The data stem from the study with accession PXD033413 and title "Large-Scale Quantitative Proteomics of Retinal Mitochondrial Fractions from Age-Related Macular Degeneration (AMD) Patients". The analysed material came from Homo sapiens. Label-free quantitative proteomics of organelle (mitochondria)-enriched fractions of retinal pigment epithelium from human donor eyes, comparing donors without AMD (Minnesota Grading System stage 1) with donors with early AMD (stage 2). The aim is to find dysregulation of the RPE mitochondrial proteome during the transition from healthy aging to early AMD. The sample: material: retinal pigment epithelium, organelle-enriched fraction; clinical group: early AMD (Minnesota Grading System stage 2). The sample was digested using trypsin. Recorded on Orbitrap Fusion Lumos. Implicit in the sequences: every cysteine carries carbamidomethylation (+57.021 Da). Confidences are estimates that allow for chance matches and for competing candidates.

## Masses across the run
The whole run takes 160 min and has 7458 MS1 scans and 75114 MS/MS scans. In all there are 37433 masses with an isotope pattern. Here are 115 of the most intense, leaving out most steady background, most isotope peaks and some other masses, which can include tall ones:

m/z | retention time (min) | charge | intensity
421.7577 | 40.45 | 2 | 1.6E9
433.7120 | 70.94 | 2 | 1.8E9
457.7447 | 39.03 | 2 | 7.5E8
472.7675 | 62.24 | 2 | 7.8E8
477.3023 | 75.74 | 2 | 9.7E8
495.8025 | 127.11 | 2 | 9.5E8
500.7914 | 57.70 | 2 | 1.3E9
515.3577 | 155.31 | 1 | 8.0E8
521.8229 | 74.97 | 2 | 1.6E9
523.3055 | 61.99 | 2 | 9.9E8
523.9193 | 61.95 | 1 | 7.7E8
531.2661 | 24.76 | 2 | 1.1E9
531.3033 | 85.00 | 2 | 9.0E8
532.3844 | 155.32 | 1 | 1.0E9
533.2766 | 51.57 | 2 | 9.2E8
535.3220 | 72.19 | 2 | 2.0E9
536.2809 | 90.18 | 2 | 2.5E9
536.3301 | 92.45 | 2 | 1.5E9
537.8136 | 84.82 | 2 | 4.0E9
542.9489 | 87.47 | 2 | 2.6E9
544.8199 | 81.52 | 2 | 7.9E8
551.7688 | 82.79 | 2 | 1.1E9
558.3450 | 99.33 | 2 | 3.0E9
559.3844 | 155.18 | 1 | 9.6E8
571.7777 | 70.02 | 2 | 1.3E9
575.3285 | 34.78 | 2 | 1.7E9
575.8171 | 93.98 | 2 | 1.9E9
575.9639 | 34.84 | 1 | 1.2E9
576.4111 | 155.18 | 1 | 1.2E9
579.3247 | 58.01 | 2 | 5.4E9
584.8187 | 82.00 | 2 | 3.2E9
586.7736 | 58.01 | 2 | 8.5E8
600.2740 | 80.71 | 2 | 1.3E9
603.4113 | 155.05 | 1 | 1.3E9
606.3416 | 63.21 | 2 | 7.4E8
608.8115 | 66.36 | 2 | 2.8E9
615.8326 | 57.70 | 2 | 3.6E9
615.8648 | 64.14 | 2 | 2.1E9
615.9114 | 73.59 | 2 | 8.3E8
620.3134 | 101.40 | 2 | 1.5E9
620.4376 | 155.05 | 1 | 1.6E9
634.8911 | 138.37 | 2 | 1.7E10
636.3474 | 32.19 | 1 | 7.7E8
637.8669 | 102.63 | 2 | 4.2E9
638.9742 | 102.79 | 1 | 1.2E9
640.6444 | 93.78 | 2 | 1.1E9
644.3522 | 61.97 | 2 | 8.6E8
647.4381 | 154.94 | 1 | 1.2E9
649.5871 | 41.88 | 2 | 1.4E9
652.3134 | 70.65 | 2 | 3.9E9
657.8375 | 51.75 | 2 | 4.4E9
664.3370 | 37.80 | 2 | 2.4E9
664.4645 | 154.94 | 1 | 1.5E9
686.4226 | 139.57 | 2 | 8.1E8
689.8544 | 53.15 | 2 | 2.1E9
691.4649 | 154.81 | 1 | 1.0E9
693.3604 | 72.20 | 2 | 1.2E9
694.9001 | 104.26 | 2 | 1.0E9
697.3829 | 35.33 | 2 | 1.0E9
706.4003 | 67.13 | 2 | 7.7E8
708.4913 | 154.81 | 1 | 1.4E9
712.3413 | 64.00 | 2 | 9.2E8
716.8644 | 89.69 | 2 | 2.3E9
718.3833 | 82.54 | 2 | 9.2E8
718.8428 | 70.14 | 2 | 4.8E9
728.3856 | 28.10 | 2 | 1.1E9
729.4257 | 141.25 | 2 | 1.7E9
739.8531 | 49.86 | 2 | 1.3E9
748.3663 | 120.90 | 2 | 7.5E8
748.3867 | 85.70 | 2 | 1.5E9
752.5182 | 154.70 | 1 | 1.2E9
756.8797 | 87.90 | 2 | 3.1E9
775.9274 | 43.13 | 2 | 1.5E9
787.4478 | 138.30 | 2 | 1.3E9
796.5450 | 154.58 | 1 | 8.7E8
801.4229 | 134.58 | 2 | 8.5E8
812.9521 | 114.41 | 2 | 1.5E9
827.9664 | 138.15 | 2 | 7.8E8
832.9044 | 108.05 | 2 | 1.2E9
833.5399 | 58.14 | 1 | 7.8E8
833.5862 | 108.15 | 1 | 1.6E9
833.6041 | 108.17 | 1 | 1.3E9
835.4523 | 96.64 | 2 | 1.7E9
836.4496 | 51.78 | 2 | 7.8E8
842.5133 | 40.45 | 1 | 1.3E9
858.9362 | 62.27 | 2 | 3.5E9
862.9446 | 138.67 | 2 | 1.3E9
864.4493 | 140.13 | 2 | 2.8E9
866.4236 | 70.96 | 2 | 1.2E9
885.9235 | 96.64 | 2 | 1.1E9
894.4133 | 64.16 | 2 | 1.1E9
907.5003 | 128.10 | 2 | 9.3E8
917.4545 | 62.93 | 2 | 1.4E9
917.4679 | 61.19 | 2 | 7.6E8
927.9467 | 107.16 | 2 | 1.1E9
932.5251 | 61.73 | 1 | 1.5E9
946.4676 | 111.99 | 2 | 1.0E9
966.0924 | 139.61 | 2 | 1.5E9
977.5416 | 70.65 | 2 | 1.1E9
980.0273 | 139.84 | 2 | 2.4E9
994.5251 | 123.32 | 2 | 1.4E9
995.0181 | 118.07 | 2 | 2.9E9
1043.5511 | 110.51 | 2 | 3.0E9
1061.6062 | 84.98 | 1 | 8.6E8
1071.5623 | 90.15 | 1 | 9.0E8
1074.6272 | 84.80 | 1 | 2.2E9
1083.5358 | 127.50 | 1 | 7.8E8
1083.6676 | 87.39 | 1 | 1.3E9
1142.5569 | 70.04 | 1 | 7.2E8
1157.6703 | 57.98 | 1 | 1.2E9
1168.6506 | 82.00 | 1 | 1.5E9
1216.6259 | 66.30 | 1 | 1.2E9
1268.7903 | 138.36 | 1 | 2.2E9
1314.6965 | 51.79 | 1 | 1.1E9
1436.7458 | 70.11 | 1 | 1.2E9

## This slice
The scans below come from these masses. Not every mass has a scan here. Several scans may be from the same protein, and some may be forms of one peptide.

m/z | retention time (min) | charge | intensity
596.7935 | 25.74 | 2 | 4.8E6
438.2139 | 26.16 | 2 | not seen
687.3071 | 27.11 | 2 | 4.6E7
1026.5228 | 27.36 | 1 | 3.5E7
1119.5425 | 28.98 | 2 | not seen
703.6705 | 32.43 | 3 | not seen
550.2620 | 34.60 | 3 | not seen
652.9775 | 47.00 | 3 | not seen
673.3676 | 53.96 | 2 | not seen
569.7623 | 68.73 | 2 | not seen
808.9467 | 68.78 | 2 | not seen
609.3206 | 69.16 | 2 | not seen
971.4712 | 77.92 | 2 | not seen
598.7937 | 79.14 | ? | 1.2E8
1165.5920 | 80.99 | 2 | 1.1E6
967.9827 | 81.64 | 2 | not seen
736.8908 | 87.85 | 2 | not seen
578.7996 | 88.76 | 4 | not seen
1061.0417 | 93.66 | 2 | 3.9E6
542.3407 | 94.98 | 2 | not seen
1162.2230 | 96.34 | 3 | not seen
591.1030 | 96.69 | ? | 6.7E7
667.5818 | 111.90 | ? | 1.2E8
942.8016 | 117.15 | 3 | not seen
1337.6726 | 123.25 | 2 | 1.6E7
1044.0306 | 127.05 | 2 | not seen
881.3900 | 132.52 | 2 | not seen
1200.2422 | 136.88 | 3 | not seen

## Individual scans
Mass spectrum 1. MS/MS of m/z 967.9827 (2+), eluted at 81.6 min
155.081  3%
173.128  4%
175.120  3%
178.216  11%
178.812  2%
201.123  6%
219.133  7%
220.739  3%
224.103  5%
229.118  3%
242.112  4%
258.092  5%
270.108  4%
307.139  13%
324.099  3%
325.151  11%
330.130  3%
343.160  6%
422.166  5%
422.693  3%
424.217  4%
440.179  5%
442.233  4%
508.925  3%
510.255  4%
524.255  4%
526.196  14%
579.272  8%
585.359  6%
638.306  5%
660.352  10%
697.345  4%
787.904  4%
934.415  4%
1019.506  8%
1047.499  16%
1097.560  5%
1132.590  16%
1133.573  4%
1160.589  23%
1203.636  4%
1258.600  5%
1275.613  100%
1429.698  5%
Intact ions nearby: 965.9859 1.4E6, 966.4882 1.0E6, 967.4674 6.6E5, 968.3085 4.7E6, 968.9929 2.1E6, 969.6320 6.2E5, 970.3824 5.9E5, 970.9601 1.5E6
Leading candidate: YCVRPNSGIIDPGSTVTV (fairly high)
Protein: Vesicle-associated membrane protein-associated protein A (VAPA, Q9P0L0)
Fragment ions: 219.133 is y(2) | 660.352 is y(7) | 324.099 is b(2) | 579.272 is b(4) | 934.415 is b(8) | 1047.499 is b(9) | 524.255 is b(9)^2+ | 1160.589 is b(10) | 1275.613 is b(11) | 638.306 is b(11)^2+ | 1429.698 is b(13) | 201.123 is y(2)-H2O | 1258.600 is b(11)-NH3 | 1019.506 is a(9) | 1132.590 is a(10) | 155.081 is PG internal | 224.103 is PGS-H2O internal | 229.118 is ID internal | 242.112 is PGS internal | 270.108 is DPG internal | 343.160 is PGST internal

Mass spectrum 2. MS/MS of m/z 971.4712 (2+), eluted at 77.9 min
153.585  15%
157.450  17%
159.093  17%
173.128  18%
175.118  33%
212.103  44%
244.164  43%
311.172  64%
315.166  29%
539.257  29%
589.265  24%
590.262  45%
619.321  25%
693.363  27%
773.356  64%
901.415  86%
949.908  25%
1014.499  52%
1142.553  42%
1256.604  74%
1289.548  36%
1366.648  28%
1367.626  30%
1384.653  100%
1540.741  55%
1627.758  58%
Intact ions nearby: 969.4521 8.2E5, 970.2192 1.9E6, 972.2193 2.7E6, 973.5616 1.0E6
Leading candidate: NSLSGVQNQLQSFNSYR (high)
Protein: Spectrin beta chain, non-erythrocytic 2 (SPTBN2, O15020)
Fragment ions: 175.118 is y(1) | 539.257 is y(4) | 773.356 is y(6) | 901.415 is y(7) | 1014.499 is y(8) | 1142.553 is y(9) | 1384.653 is y(11) | 1540.741 is y(13) | 1627.758 is y(14) | 315.166 is b(3) | 1256.604 is b(12) | 1366.648 is y(11)-H2O | 1367.626 is y(11)-NH3

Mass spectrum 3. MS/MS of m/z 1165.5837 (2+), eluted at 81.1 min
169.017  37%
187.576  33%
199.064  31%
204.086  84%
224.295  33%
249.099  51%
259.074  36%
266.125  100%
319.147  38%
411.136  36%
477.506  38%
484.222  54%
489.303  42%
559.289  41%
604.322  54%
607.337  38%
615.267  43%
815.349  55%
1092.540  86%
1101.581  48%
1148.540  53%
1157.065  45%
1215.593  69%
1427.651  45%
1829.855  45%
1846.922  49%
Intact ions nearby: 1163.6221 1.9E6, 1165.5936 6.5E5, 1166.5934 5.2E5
Leading candidate: HQAFMAELAANKDWLDKVDK (fairly high)
Protein: Spectrin beta chain, non-erythrocytic 2 (SPTBN2, O15020)
Fragment ions: 489.303 is y(4) | 604.322 is y(5) | 1846.922 is y(16) | 266.125 is b(2) | 484.222 is b(4) | 615.267 is b(5) | 815.349 is b(7) | 1427.651 is b(13) | 1092.540 is b(19)^2+ | 249.099 is b(2)-NH3 | 319.147 is b(3)-H2O | 1157.065 is precursor-NH3^2+

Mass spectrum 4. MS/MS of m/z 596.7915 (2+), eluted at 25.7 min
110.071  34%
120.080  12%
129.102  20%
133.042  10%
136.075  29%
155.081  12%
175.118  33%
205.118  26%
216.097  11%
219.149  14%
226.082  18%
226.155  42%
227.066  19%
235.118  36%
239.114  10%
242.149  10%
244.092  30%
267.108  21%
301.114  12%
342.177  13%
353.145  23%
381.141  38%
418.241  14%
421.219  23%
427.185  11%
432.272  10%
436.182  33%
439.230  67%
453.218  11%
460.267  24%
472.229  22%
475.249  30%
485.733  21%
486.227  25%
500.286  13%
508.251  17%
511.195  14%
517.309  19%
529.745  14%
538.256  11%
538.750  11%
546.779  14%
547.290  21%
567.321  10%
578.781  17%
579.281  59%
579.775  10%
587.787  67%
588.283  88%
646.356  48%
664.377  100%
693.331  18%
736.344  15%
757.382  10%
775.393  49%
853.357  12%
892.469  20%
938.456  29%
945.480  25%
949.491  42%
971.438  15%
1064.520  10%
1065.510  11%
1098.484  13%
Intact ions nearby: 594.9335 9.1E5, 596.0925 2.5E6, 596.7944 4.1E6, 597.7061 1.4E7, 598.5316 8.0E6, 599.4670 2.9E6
Leading candidate: QDGPMPKPHSV (high)
Protein: Vesicle-associated membrane protein-associated protein A (VAPA, Q9P0L0)
Fragment ions: 205.118 is y(2) | 342.177 is y(3) | 439.230 is y(4) | 567.321 is y(5) | 664.377 is y(6) | 892.469 is y(8) | 949.491 is y(9) | 475.249 is y(9)^2+ | 1064.520 is y(10) | 244.092 is b(2) | 301.114 is b(3) | 538.256 is b(10)^2+ | 421.219 is y(4)-H2O | 226.082 is b(2)-H2O | 227.066 is b(2)-NH3 | 381.141 is b(4)-NH3 | 511.195 is b(5)-H2O | 736.344 is b(7)-H2O | 971.438 is b(9)-NH3 | 485.733 is b(9)-H2O^2+ | 486.227 is b(9)-NH3^2+ | 216.097 is a(2) | 587.787 is precursor-H2O^2+ | 588.283 is precursor-NH3^2+ | 155.081 is GP internal | 226.155 is PK internal | 235.118 is PH internal | 460.267 is PKPH internal | 110.071 is imm(H)

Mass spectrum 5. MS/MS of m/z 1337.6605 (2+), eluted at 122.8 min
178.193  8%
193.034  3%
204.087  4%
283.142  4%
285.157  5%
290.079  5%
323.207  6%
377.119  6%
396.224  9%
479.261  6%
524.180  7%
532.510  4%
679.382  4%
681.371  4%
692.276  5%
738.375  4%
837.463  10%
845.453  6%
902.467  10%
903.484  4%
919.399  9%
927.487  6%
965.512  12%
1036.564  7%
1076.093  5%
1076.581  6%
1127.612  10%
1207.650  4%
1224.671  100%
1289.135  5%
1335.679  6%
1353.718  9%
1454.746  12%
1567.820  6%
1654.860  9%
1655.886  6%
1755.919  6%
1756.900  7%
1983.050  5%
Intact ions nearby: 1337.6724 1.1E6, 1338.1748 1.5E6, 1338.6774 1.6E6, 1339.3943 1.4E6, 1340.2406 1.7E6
Leading candidate: FSCEPAGGLTSLTEPPKGPGFGVQAGL (fairly high)
Protein: NADH dehydrogenase [ubiquinone] flavoprotein 2, mitochondrial (NDUFV2, P19404)
Fragment ions: 845.453 is y(9) | 902.467 is y(10) | 1127.612 is y(12) | 1224.671 is y(13) | 1353.718 is y(14) | 1454.746 is y(15) | 1567.820 is y(16) | 1654.860 is y(17) | 1755.919 is y(18) | 1983.050 is y(21) | 1076.093 is y(23)^2+ | 524.180 is b(4) | 692.276 is b(6) | 919.399 is b(9) | 1207.650 is y(13)-NH3 | 285.157 is GVQ internal | 290.079 is CE internal | 323.207 is PPK internal | 396.224 is PAGGL internal

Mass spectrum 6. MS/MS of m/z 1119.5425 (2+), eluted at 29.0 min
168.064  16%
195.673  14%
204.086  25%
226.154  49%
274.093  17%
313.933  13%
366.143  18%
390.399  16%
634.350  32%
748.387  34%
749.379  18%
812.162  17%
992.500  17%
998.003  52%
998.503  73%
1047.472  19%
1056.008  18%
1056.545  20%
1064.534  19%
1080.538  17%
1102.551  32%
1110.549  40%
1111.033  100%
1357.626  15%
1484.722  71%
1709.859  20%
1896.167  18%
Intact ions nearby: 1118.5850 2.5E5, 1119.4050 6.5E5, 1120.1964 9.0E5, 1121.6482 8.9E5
Relative to scan 4, this peptide measures about 1045.50 Da heavier. Moved by the same mass, divided by the ion's charge: scan 4's y(4) to 1484.722 (y(13) here), y(6) to 1709.859 (y(15) here), y(9)^2+ to 998.003 (y(18)^2+ here).
Leading candidate: QDGPMPKPHSVSLN[Deamidated]DTETRK (fairly high)
Protein: Vesicle-associated membrane protein-associated protein A (VAPA, Q9P0L0)
Fragment ions: 634.350 is y(5) | 749.379 is y(6) | 1064.534 is y(9) | 1484.722 is y(13) | 1709.859 is y(15) | 998.003 is y(18)^2+ | 1110.549 is precursor-H2O^2+ | 1111.033 is precursor-NH3^2+ | 226.154 is PK internal | 998.503 is y(18)^2+ 13C

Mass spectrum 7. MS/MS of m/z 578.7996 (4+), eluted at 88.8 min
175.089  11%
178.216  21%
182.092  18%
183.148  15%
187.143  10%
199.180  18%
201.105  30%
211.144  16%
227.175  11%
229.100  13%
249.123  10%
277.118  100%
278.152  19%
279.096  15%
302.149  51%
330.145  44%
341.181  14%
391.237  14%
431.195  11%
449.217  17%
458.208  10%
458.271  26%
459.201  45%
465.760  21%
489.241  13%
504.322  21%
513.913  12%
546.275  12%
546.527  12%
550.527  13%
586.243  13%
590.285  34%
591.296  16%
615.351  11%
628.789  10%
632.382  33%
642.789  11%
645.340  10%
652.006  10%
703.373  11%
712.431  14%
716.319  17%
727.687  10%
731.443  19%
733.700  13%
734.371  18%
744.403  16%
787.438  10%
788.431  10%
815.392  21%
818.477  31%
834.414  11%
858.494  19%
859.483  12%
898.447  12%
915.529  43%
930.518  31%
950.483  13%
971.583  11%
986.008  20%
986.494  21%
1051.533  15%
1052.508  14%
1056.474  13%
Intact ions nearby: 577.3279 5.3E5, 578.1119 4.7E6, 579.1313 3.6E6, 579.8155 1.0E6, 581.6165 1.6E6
Leading candidate: LPMASSMEHGKDLPSVQLLMK (high)
Protein: Spectrin beta chain, non-erythrocytic 2 (SPTBN2, O15020)
Fragment ions: 278.152 is y(2) | 391.237 is y(3) | 504.322 is y(4) | 632.382 is y(5) | 731.443 is y(6) | 818.477 is y(7) | 915.529 is y(8) | 458.271 is y(8)^2+ | 950.483 is y(17)^2+ | 986.008 is y(18)^2+ | 1051.533 is y(19)^2+ | 733.700 is y(20)^3+ | 550.527 is y(20)^4+ | 211.144 is b(2) | 642.789 is b(12)^2+ | 615.351 is y(5)-NH3 | 898.447 is y(16)-NH3^2+ | 183.148 is a(2)

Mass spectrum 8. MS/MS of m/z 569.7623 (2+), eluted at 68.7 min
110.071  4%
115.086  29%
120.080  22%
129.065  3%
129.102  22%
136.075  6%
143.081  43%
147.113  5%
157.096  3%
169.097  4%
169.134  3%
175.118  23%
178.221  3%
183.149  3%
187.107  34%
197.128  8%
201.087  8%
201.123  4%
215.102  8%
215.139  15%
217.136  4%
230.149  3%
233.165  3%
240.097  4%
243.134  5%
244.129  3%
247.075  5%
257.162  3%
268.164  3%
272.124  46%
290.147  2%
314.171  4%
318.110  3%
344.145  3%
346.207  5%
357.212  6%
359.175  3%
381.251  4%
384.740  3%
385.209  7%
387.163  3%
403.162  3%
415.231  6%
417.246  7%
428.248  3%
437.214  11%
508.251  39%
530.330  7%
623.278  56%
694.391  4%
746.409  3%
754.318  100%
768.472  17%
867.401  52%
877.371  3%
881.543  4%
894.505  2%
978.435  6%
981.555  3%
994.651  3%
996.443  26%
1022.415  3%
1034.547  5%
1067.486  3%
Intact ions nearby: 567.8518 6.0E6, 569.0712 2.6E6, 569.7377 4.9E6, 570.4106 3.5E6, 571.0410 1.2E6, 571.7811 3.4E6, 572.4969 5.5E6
Leading candidate: AAEIMDAFDR (high)
Protein: Bcl-2-related ovarian killer protein (BOK, Q9UMX3)
Fragment ions: 175.118 is y(1) | 290.147 is y(2) | 437.214 is y(3) | 508.251 is y(4) | 623.278 is y(5) | 754.318 is y(6) | 867.401 is y(7) | 996.443 is y(8) | 1067.486 is y(9) | 143.081 is b(2) | 272.124 is b(3) | 385.209 is b(4) | 978.435 is y(8)-H2O | 115.086 is a(2) | 244.129 is a(3) | 357.212 is a(4) | 201.087 is AE internal | 215.139 is EI-CO internal | 243.134 is EI internal | 247.075 is MD internal | 314.171 is AEI internal | 318.110 is MDA internal | 120.080 is imm(F)

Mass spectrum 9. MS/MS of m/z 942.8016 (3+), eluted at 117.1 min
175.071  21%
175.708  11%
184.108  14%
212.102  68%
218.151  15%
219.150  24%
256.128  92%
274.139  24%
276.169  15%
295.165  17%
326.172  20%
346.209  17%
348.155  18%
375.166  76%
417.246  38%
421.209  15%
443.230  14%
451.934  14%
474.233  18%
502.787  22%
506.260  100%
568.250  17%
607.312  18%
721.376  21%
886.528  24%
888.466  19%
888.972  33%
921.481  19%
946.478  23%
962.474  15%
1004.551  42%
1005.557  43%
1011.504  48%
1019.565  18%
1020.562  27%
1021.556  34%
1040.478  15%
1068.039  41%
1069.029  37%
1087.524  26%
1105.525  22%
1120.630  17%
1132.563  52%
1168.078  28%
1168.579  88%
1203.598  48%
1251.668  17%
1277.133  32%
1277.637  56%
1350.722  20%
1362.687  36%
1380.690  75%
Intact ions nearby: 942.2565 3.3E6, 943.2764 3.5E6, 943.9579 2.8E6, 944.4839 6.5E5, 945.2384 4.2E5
Leading candidate: SSVFAAEIMDAFDRSPTDKELVAQAK (fairly high)
Protein: Bcl-2-related ovarian killer protein (BOK, Q9UMX3)
Fragment ions: 218.151 is y(2) | 346.209 is y(3) | 417.246 is y(4) | 886.528 is y(8) | 888.466 is y(16)^2+ | 1011.504 is y(18)^2+ | 1068.039 is y(19)^2+ | 1132.563 is y(20)^2+ | 1168.078 is y(21)^2+ | 1203.598 is y(22)^2+ | 1277.133 is y(23)^2+ | 175.071 is b(2) | 274.139 is b(3) | 421.209 is b(4) | 256.128 is b(3)-H2O | 474.233 is b(5)-H2O | 888.972 is y(16)^2+ 13C | 1277.637 is y(23)^2+ 13C

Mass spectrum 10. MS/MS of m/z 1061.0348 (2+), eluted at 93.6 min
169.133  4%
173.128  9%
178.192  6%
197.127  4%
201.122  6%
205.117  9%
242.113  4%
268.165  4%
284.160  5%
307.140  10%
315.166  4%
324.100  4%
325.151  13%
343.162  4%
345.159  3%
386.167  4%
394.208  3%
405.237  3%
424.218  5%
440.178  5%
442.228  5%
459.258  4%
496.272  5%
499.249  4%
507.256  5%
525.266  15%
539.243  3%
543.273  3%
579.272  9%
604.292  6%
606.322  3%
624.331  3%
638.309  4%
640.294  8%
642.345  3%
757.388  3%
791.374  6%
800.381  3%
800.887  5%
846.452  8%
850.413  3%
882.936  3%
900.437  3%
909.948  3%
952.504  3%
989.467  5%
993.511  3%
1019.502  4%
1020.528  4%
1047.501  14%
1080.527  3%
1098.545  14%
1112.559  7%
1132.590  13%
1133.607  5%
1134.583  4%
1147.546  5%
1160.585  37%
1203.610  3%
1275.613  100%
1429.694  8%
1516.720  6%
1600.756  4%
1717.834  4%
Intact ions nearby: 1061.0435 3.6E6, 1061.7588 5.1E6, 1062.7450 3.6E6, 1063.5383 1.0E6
Relative to scan 1, the neutral mass is about 186.10 Da heavier. Recurring here: that scan's b(2), b(4), b(9), b(10), b(11), b(11)^2+ and b(13). Moved by the same mass: scan 1's y(2) to 405.237 (y(4) here), y(7) to 846.452 (y(9) here).
Leading candidate: YCVRPNSGIIDPGSTVTVSV (fairly high)
Protein: Vesicle-associated membrane protein-associated protein A (VAPA, Q9P0L0)
Fragment ions: 205.117 is y(2) | 405.237 is y(4) | 846.452 is y(9) | 324.100 is b(2) | 579.272 is b(4) | 1047.501 is b(9) | 1160.585 is b(10) | 1275.613 is b(11) | 638.309 is b(11)^2+ | 1429.694 is b(13) | 1516.720 is b(14) | 1600.756 is b(15)-NH3 | 800.381 is b(15)-H2O^2+ | 800.887 is b(15)-NH3^2+ | 850.413 is b(16)-NH3^2+ | 900.437 is b(17)-H2O^2+ | 1019.502 is a(9) | 1132.590 is a(10) | 173.128 is TV-CO internal | 201.122 is TV internal | 242.113 is PGS internal | 343.162 is PGST internal | 442.228 is PGSTV internal | 543.273 is PGSTVT internal

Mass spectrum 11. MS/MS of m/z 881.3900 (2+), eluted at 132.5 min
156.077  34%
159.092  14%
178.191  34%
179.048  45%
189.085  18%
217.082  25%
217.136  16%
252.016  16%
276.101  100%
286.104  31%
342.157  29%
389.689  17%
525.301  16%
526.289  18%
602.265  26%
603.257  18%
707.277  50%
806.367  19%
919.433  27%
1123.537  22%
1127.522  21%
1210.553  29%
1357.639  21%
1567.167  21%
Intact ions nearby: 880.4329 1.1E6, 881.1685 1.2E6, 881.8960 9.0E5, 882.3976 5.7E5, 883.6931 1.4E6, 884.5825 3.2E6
Leading candidate: TDSTFSGFLVYSDWH (high)
Protein: Complement C1q tumor necrosis factor-related protein 5 (C1QTNF5, Q9BXJ0)
Fragment ions: 156.077 is y(1) | 342.157 is y(2) | 707.277 is y(5) | 919.433 is y(7) | 1123.537 is y(9) | 1210.553 is y(10) | 1357.639 is y(11) | 217.082 is b(2) | 286.104 is b(3)-H2O | 189.085 is a(2) | 159.092 is imm(W)

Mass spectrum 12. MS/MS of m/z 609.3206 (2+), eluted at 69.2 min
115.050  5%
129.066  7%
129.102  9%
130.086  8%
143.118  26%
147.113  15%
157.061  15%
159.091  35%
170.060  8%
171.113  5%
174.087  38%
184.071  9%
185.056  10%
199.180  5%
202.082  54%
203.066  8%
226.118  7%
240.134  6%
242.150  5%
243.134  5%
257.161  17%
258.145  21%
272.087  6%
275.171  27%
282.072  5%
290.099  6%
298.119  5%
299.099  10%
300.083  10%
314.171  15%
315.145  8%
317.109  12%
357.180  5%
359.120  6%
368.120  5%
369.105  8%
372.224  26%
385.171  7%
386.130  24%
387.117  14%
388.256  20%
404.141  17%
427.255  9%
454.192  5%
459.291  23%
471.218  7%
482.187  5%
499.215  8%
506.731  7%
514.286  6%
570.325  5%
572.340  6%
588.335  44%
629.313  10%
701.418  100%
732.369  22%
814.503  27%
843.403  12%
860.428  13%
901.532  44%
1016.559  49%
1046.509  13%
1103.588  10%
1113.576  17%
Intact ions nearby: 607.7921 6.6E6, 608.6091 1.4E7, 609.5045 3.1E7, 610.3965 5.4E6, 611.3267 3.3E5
Leading candidate: NSDSILEAIQK (high)
Protein: NADH dehydrogenase [ubiquinone] flavoprotein 2, mitochondrial (NDUFV2, P19404)
Fragment ions: 147.113 is y(1) | 275.171 is y(2) | 388.256 is y(3) | 459.291 is y(4) | 588.335 is y(5) | 701.418 is y(6) | 814.503 is y(7) | 901.532 is y(8) | 1016.559 is y(9) | 1103.588 is y(10) | 202.082 is b(2) | 317.109 is b(3) | 404.141 is b(4) | 129.102 is y(1)-H2O | 130.086 is y(1)-NH3 | 257.161 is y(2)-H2O | 258.145 is y(2)-NH3 | 570.325 is y(5)-H2O | 184.071 is b(2)-H2O | 185.056 is b(2)-NH3 | 299.099 is b(3)-H2O | 300.083 is b(3)-NH3 | 386.130 is b(4)-H2O | 387.117 is b(4)-NH3 | 499.215 is b(5)-H2O | 174.087 is a(2) | 203.066 is SD internal | 242.150 is IQ internal | 243.134 is LE internal | 272.087 is SDS-H2O internal | 290.099 is SDS internal | 314.171 is LEA internal | 427.255 is ILEA internal

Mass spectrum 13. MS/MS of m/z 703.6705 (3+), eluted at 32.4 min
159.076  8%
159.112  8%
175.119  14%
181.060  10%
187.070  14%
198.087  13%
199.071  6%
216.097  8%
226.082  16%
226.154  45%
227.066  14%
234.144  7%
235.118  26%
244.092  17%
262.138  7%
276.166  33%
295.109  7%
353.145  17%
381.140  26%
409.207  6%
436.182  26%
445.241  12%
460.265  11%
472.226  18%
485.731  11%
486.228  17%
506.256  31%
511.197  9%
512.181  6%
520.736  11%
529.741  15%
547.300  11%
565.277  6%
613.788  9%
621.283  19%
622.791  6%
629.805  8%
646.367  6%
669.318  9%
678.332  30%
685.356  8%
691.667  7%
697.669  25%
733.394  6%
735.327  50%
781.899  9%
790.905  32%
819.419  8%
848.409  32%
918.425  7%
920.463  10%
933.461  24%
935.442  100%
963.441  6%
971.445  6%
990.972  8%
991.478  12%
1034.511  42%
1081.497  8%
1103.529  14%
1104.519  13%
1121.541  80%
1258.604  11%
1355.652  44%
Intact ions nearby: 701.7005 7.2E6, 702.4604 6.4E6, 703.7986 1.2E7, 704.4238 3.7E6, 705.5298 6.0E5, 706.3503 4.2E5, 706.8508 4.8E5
Compared with scan 4, the neutral mass is about 916.42 Da heavier. The peaks in common include scan 4's b(2). Moved by the same mass, divided by the ion's charge: scan 4's y(2) to 1121.541 (y(10) here), y(3) to 1258.604 (y(11) here), y(4) to 1355.652 (y(12) here), y(9)^2+ to 933.461 (y(17)^2+ here).
Leading candidate: QDGPMPKPHSVSLNDTETR (high)
Protein: Vesicle-associated membrane protein-associated protein A (VAPA, Q9P0L0)
Fragment ions: 175.119 is y(1) | 276.166 is y(2) | 506.256 is y(4) | 621.283 is y(5) | 735.327 is y(6) | 848.409 is y(7) | 935.442 is y(8) | 1034.511 is y(9) | 1121.541 is y(10) | 1258.604 is y(11) | 629.805 is y(11)^2+ | 1355.652 is y(12) | 678.332 is y(12)^2+ | 790.905 is y(14)^2+ | 933.461 is y(17)^2+ | 990.972 is y(18)^2+ | 244.092 is b(2) | 1103.529 is y(10)-H2O | 1104.519 is y(10)-NH3 | 669.318 is y(12)-H2O^2+ | 781.899 is y(14)-H2O^2+ | 226.082 is b(2)-H2O | 227.066 is b(2)-NH3 | 381.140 is b(4)-NH3 | 511.197 is b(5)-H2O | 512.181 is b(5)-NH3 | 971.445 is b(9)-NH3 | 485.731 is b(9)-H2O^2+ | 486.228 is b(9)-NH3^2+ | 529.741 is b(10)-NH3^2+ | 622.791 is b(12)-NH3^2+ | 216.097 is a(2) | 697.669 is precursor-H2O^3+ | 226.154 is PK internal | 235.118 is PH internal | 460.265 is PKPH internal | 547.300 is PKPHS internal | 646.367 is PKPHSV internal | 991.478 is y(18)^2+ 13C

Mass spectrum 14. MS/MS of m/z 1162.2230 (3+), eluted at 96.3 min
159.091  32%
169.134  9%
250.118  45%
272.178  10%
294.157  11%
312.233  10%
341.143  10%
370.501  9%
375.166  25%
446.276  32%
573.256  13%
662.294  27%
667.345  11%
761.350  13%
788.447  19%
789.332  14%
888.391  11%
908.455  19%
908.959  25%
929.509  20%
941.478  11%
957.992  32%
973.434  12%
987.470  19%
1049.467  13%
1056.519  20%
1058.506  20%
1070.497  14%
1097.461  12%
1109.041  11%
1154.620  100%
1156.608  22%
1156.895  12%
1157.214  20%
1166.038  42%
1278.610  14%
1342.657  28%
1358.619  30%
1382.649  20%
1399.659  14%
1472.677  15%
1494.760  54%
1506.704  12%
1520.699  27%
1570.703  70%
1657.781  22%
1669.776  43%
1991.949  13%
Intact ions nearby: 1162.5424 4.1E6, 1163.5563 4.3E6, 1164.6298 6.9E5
Leading candidate: NYPVPVRDDGNMPDVPSHPQDPQGPSLEWLK (fairly high)
Protein: NADH dehydrogenase [ubiquinone] 1 alpha subcomplex subunit 3 (NDUFA3, O95167)
Fragment ions: 446.276 is y(3) | 929.509 is y(8) | 1154.620 is y(10) | 1494.760 is y(13) | 908.455 is y(16)^2+ | 957.992 is y(17)^2+ | 375.166 is b(3) | 941.478 is b(8) | 1056.519 is b(9) | 1358.619 is b(12) | 1570.703 is b(14) | 1669.776 is b(15) | 1166.038 is b(21)^2+ | 1399.659 is y(25)-NH3^2+ | 250.118 is a(2) | 341.143 is PQD internal | 662.294 is PSHPQD internal | 159.091 is imm(W) | 908.959 is y(16)^2+ 13C

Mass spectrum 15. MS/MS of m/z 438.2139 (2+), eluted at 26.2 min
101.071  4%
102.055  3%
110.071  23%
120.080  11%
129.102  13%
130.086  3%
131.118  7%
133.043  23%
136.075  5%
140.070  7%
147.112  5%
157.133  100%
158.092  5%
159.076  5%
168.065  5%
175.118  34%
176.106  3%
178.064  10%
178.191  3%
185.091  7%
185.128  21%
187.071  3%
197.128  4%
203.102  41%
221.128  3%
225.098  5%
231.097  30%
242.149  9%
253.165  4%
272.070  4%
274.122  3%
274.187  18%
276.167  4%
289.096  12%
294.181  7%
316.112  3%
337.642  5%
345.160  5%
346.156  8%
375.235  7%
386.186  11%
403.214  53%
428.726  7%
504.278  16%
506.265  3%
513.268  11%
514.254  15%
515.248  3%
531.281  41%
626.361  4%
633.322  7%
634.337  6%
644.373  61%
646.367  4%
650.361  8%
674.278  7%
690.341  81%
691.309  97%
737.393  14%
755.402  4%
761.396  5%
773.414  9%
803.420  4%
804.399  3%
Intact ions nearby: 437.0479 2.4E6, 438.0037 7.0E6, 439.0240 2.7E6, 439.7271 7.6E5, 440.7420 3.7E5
Leading candidate: ALCQPMR (high)
Protein: Spectrin beta chain, non-erythrocytic 2 (SPTBN2, O15020)
Fragment ions: 175.118 is y(1) | 403.214 is y(3) | 531.281 is y(4) | 691.309 is y(5) | 346.156 is y(5)^2+ | 804.399 is y(6) | 185.128 is b(2) | 345.160 is b(3) | 158.092 is y(1)-NH3 | 386.186 is y(3)-NH3 | 514.254 is y(4)-NH3 | 674.278 is y(5)-NH3 | 337.642 is y(5)-NH3^2+ | 157.133 is a(2) | 274.122 is LC internal | 289.096 is CQ internal | 101.071 is imm(Q) | 133.043 is imm(C(cam))

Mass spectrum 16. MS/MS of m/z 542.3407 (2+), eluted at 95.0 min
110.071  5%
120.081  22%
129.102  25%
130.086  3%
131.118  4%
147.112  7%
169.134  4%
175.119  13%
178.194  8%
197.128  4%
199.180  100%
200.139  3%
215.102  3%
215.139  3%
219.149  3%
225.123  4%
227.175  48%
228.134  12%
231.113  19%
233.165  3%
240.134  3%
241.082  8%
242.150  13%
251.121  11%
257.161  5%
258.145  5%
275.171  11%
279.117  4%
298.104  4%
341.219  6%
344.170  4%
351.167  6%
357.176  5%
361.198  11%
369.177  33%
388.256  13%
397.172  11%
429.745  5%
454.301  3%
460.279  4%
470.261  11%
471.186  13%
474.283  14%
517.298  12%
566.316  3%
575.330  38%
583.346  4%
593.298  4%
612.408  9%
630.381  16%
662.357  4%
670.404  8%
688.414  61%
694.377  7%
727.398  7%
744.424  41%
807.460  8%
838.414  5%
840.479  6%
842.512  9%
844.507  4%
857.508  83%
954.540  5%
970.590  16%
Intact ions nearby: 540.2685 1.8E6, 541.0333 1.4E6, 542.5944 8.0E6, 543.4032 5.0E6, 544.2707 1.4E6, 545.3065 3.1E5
Leading candidate: LLLNLELQK (high)
Protein: Spectrin beta chain, non-erythrocytic 2 (SPTBN2, O15020)
Fragment ions: 147.112 is y(1) | 275.171 is y(2) | 388.256 is y(3) | 517.298 is y(4) | 630.381 is y(5) | 744.424 is y(6) | 857.508 is y(7) | 970.590 is y(8) | 227.175 is b(2) | 454.301 is b(4) | 129.102 is y(1)-H2O | 130.086 is y(1)-NH3 | 257.161 is y(2)-H2O | 258.145 is y(2)-NH3 | 727.398 is y(6)-NH3 | 840.479 is y(7)-NH3 | 199.180 is a(2) | 200.139 is LN-CO internal | 228.134 is LN internal | 242.150 is LQ internal | 341.219 is LLN internal | 357.176 is NLE internal | 470.261 is LNLE internal

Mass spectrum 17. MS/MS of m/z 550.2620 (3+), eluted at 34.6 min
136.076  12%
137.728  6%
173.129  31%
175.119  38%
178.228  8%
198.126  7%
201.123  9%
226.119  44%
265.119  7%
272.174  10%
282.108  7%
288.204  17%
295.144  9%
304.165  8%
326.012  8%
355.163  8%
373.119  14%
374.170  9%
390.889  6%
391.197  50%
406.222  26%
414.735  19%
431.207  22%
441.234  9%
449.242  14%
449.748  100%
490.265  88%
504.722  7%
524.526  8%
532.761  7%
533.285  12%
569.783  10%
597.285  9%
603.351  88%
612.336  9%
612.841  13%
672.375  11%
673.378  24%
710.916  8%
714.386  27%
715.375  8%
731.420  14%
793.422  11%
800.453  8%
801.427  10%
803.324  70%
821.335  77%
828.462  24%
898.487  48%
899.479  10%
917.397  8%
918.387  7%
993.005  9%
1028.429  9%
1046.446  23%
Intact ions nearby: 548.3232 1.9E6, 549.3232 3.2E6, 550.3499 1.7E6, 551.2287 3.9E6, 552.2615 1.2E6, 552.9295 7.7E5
Leading candidate: EYRPCDPQLVSER (high)
Protein: Spectrin beta chain, non-erythrocytic 2 (SPTBN2, O15020)
Fragment ions: 175.119 is y(1) | 304.165 is y(2) | 391.197 is y(3) | 490.265 is y(4) | 603.351 is y(5) | 731.420 is y(6) | 828.462 is y(7) | 414.735 is y(7)^2+ | 821.335 is b(6) | 918.387 is b(7) | 1046.446 is b(8) | 374.170 is y(3)-NH3 | 714.386 is y(6)-NH3 | 406.222 is y(7)-NH3^2+ | 431.207 is b(3)-H2O | 803.324 is b(6)-H2O | 1028.429 is b(8)-H2O | 265.119 is a(2) | 198.126 is PQ-CO internal | 226.119 is PQ internal | 373.119 is PCD internal | 136.076 is imm(Y)

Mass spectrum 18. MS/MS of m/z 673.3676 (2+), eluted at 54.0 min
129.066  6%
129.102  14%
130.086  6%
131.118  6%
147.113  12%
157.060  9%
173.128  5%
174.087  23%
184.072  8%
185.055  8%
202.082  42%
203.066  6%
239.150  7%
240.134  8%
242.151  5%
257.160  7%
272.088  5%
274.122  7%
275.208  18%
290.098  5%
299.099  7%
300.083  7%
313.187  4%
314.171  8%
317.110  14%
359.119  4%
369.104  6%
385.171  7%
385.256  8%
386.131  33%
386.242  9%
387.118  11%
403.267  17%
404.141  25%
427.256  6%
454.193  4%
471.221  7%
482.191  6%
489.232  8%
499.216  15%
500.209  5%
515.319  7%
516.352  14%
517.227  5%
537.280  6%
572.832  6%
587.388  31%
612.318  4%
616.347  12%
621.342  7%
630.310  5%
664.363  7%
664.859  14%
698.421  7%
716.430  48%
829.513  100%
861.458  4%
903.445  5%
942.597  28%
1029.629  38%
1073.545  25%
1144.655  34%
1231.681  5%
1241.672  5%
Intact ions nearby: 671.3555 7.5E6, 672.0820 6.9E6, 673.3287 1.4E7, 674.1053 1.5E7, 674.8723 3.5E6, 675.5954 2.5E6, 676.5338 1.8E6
Compared with scan 12, the neutral mass is about 128.09 Da heavier. The peaks in common include scan 12's b(2), b(3), b(4) and y(1). Moved by the same mass: scan 12's y(2) to 403.267 (y(3) here), y(3) to 516.352 (y(4) here), y(4) to 587.388 (y(5) here), y(5) to 716.430 (y(6) here), y(6) to 829.513 (y(7) here).
Leading candidate: NSDSILEAIQKK (high)
Protein: NADH dehydrogenase [ubiquinone] flavoprotein 2, mitochondrial (NDUFV2, P19404)
Fragment ions: 147.113 is y(1) | 275.208 is y(2) | 403.267 is y(3) | 516.352 is y(4) | 587.388 is y(5) | 716.430 is y(6) | 829.513 is y(7) | 942.597 is y(8) | 1029.629 is y(9) | 515.319 is y(9)^2+ | 1144.655 is y(10) | 572.832 is y(10)^2+ | 1231.681 is y(11) | 616.347 is y(11)^2+ | 202.082 is b(2) | 317.110 is b(3) | 404.141 is b(4) | 517.227 is b(5) | 630.310 is b(6) | 129.102 is y(1)-H2O | 130.086 is y(1)-NH3 | 385.256 is y(3)-H2O | 386.242 is y(3)-NH3 | 698.421 is y(6)-H2O | 184.072 is b(2)-H2O | 185.055 is b(2)-NH3 | 299.099 is b(3)-H2O | 300.083 is b(3)-NH3 | 386.131 is b(4)-H2O | 387.118 is b(4)-NH3 | 499.216 is b(5)-H2O | 174.087 is a(2) | 489.232 is a(5) | 664.363 is precursor-H2O^2+ | 664.859 is precursor-NH3^2+ | 203.066 is SD internal | 242.151 is IQ internal | 257.160 is QK internal | 272.088 is SDS-H2O internal | 290.098 is SDS internal | 313.187 is AIQ internal | 314.171 is LEA internal | 427.256 is ILEA internal

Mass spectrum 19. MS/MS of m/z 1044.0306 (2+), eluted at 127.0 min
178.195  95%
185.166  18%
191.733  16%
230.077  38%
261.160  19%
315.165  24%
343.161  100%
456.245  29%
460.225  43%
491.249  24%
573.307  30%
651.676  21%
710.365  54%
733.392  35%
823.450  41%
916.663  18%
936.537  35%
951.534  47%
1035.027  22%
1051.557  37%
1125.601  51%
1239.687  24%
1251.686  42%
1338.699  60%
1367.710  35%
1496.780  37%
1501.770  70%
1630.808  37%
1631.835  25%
Leading candidate: NDLLEYSSLDLLHLGNNR at M+1 (high)
Protein: SLIT and NTRK-like protein 2 (SLITRK2, Q9H156)
Fragment ions: 460.225 is y(4) | 573.307 is y(5) | 710.365 is y(6) | 823.450 is y(7) | 936.537 is y(8) | 1051.557 is y(9) | 1251.686 is y(11) | 1338.699 is y(12) | 1501.770 is y(13) | 1630.808 is y(14) | 230.077 is b(2) | 343.161 is b(3) | 456.245 is b(4) | 315.165 is a(3) | 1035.027 is precursor-NH3^2+

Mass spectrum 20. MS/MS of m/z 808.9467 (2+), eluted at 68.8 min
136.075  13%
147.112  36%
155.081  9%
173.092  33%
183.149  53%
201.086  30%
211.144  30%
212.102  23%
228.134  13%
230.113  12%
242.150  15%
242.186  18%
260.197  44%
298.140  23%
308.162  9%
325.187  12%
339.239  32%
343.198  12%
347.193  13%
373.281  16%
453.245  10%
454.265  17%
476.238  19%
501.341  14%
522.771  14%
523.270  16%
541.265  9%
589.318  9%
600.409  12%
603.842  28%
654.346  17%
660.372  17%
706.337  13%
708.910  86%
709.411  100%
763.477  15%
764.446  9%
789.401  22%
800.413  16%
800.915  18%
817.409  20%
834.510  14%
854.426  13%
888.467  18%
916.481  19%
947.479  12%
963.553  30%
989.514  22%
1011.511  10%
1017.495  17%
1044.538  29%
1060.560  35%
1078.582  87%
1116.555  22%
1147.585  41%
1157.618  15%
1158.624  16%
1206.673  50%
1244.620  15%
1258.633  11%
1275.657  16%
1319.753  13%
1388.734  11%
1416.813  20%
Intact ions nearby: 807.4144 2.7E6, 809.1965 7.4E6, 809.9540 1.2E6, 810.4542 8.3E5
Leading candidate: AEPLKDEAYVQILK (high)
Protein: Unconventional myosin-VIIa (MYO7A, Q13402)
Fragment ions: 147.112 is y(1) | 260.197 is y(2) | 373.281 is y(3) | 501.341 is y(4) | 600.409 is y(5) | 763.477 is y(6) | 834.510 is y(7) | 963.553 is y(8) | 1078.582 is y(9) | 1206.673 is y(10) | 603.842 is y(10)^2+ | 1319.753 is y(11) | 1416.813 is y(12) | 708.910 is y(12)^2+ | 201.086 is b(2) | 298.140 is b(3) | 654.346 is b(6) | 854.426 is b(8) | 1017.495 is b(9) | 1116.555 is b(10) | 1244.620 is b(11) | 242.186 is y(2)-H2O | 1060.560 is y(9)-H2O | 173.092 is a(2) | 183.149 is PL-CO internal | 211.144 is PL internal | 228.134 is VQ internal | 242.150 is QI internal | 339.239 is PLK internal | 454.265 is PLKD internal | 136.075 is imm(Y) | 709.411 is y(12)^2+ 13C

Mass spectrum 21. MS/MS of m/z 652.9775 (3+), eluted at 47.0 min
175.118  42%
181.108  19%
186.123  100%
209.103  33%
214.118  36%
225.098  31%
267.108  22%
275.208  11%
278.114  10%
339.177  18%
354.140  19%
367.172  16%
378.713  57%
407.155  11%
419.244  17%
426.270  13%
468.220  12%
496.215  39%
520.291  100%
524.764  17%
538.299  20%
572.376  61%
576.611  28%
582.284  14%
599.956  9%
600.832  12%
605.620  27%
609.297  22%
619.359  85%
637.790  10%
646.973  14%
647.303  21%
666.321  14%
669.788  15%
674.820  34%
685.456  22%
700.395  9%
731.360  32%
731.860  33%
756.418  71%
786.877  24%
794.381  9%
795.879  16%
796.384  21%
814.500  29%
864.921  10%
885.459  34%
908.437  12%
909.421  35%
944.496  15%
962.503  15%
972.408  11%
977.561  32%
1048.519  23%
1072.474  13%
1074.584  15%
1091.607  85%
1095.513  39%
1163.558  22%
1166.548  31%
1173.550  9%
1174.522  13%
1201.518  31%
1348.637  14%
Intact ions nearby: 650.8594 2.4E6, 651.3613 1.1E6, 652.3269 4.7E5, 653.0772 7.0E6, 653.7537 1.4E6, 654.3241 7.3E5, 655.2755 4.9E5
Leading candidate: AASHELGQDYEHVTMLR (high)
Protein: Spectrin beta chain, non-erythrocytic 2 (SPTBN2, O15020)
Fragment ions: 175.118 is y(1) | 419.244 is y(3) | 520.291 is y(4) | 619.359 is y(5) | 756.418 is y(6) | 378.713 is y(6)^2+ | 885.459 is y(7) | 1048.519 is y(8) | 524.764 is y(8)^2+ | 1163.558 is y(9) | 582.284 is y(9)^2+ | 1348.637 is y(11) | 674.820 is y(11)^2+ | 731.360 is y(12)^2+ | 795.879 is y(13)^2+ | 576.611 is y(14)^3+ | 605.620 is y(15)^3+ | 367.172 is b(4) | 496.215 is b(5) | 609.297 is b(6) | 666.321 is b(7) | 794.381 is b(8) | 909.421 is b(9) | 1072.474 is b(10) | 1201.518 is b(11) | 669.788 is b(12)^2+ | 637.790 is y(10)-NH3^2+ | 786.877 is y(13)-H2O^2+ | 339.177 is a(4) | 468.220 is a(5) | 646.973 is precursor-H2O^3+ | 647.303 is precursor-NH3^3+ | 225.098 is SH internal | 267.108 is HE internal | 354.140 is SHE internal | 407.155 is QDY internal | 731.860 is y(12)^2+ 13C | 796.384 is y(13)^2+ 13C

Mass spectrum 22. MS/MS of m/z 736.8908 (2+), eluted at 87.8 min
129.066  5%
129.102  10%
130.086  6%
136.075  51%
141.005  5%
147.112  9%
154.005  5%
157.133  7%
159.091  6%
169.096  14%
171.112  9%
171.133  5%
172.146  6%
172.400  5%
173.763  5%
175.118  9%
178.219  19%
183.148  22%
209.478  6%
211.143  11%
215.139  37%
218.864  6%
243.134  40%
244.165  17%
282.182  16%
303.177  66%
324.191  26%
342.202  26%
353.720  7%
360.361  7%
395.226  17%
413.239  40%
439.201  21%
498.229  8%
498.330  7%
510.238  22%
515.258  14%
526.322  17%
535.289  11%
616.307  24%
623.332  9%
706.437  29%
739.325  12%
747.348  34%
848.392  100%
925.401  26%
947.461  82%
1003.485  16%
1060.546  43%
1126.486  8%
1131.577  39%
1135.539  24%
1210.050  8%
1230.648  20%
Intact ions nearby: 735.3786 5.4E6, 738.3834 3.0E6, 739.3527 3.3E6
Leading candidate: EIVALVTMTPDQR (high)
Protein: Unconventional myosin-VIIa (MYO7A, Q13402)
Fragment ions: 175.118 is y(1) | 303.177 is y(2) | 515.258 is y(4) | 616.307 is y(5) | 747.348 is y(6) | 848.392 is y(7) | 947.461 is y(8) | 1060.546 is y(9) | 1131.577 is y(10) | 1230.648 is y(11) | 243.134 is b(2) | 342.202 is b(3) | 413.239 is b(4) | 526.322 is b(5) | 498.229 is y(4)-NH3 | 324.191 is b(3)-H2O | 395.226 is b(4)-H2O | 215.139 is a(2) | 498.330 is a(5) | 171.112 is VA internal

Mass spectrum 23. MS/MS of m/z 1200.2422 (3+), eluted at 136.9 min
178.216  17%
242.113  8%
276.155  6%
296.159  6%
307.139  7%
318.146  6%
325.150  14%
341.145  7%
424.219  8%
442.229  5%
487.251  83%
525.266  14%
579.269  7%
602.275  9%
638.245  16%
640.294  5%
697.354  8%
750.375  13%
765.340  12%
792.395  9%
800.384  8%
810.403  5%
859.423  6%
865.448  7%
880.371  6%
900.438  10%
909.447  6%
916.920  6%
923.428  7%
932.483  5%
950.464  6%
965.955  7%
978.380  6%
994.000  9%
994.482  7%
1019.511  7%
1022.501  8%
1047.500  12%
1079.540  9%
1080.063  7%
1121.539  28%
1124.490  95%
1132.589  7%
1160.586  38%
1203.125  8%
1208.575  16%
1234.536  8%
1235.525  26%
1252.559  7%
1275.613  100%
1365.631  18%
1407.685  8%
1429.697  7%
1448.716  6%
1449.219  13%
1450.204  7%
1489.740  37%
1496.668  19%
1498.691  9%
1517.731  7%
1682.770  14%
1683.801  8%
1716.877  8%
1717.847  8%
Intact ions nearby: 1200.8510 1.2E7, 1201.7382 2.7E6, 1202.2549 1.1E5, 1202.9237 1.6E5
Relative to scan 10, the neutral mass is about 1477.65 Da heavier. Shared peaks include scan 10's b(4), b(9), b(10), b(11) and b(13). Shifted by that mass: scan 10's y(2) to 1682.770 (y(14) here).
Leading candidate: YCVRPNSGIIDPGSTVTVSVMLQPFDYDPNEK (high)
Protein: Vesicle-associated membrane protein-associated protein A (VAPA, Q9P0L0)
Fragment ions: 276.155 is y(2) | 487.251 is y(4) | 602.275 is y(5) | 765.340 is y(6) | 880.371 is y(7) | 1124.490 is y(9) | 1365.631 is y(11) | 1496.668 is y(12) | 1682.770 is y(14) | 579.269 is b(4) | 1047.500 is b(9) | 1160.586 is b(10) | 1275.613 is b(11) | 1429.697 is b(13) | 909.447 is b(17)^2+ | 1234.536 is y(10)-H2O | 1235.525 is y(10)-NH3 | 800.384 is b(15)-H2O^2+ | 900.438 is b(17)-H2O^2+ | 950.464 is b(18)-NH3^2+ | 1019.511 is a(9) | 1132.589 is a(10) | 242.113 is PGS internal | 318.146 is SVM internal | 341.145 is PNE internal | 442.229 is PGSTV internal | 638.245 is PFDYD internal

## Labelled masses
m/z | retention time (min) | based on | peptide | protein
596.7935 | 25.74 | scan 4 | QDGPMPKPHSV | VAPA
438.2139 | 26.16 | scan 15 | ALCQPMR | SPTBN2
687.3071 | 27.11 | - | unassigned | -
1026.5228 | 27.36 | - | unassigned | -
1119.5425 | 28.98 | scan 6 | QDGPMPKPHSVSLN[Deamidated]DTETRK | VAPA
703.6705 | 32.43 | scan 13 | QDGPMPKPHSVSLNDTETR | VAPA
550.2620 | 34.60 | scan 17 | EYRPCDPQLVSER | SPTBN2
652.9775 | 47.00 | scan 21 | AASHELGQDYEHVTMLR | SPTBN2
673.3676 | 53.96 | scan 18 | NSDSILEAIQKK | NDUFV2
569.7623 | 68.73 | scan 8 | AAEIMDAFDR | BOK
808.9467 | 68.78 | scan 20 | AEPLKDEAYVQILK | MYO7A
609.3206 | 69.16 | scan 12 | NSDSILEAIQK | NDUFV2
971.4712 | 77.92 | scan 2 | NSLSGVQNQLQSFNSYR | SPTBN2
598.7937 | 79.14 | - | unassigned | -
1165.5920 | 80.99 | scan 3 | HQAFMAELAANKDWLDKVDK | SPTBN2
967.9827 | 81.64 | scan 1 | YCVRPNSGIIDPGSTVTV | VAPA
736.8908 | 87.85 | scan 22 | EIVALVTMTPDQR | MYO7A
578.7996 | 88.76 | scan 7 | LPMASSMEHGKDLPSVQLLMK | SPTBN2
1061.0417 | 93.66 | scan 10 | YCVRPNSGIIDPGSTVTVSV | VAPA
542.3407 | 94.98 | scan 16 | LLLNLELQK | SPTBN2
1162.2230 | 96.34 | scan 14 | NYPVPVRDDGNMPDVPSHPQDPQGPSLEWLK | NDUFA3
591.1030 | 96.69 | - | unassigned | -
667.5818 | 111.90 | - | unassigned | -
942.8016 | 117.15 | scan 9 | SSVFAAEIMDAFDRSPTDKELVAQAK | BOK
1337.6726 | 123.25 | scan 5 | FSCEPAGGLTSLTEPPKGPGFGVQAGL | NDUFV2
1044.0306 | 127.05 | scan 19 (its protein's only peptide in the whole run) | NDLLEYSSLDLLHLGNNR at M+1 | SLITRK2 (rests on one peptide)
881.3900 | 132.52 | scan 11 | TDSTFSGFLVYSDWH | C1QTNF5
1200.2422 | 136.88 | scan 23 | YCVRPNSGIIDPGSTVTVSVMLQPFDYDPNEK | VAPA

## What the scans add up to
- Scans 1, 4, 6, 10, 13 and 23: 6 peptides of Vesicle-associated membrane protein-associated protein A (VAPA, Q9P0L0). These scans cover residues 59-90 and 155-174 of its 249 residues.
- Scans 2, 3, 7, 15, 16, 17 and 21: 7 peptides of Spectrin beta chain, non-erythrocytic 2 (SPTBN2, O15020). These scans cover residues 335-351, 527-535, 603-615, 1319-1338, 1472-1478, 1508-1528 and 1717-1733 of its 2390 residues.
- Scans 5, 12 and 18: 3 peptides of NADH dehydrogenase [ubiquinone] flavoprotein 2, mitochondrial (NDUFV2, P19404). These scans cover residues 144-155 and 223-249 of its 249 residues.
- Scans 8 and 9: 2 peptides of Bcl-2-related ovarian killer protein (BOK, Q9UMX3). These scans cover residues 7-32 of its 212 residues.
- Scans 20 and 22: 2 peptides of Unconventional myosin-VIIa (MYO7A, Q13402). These scans cover residues 1679-1691 and 1806-1819 of its 2215 residues.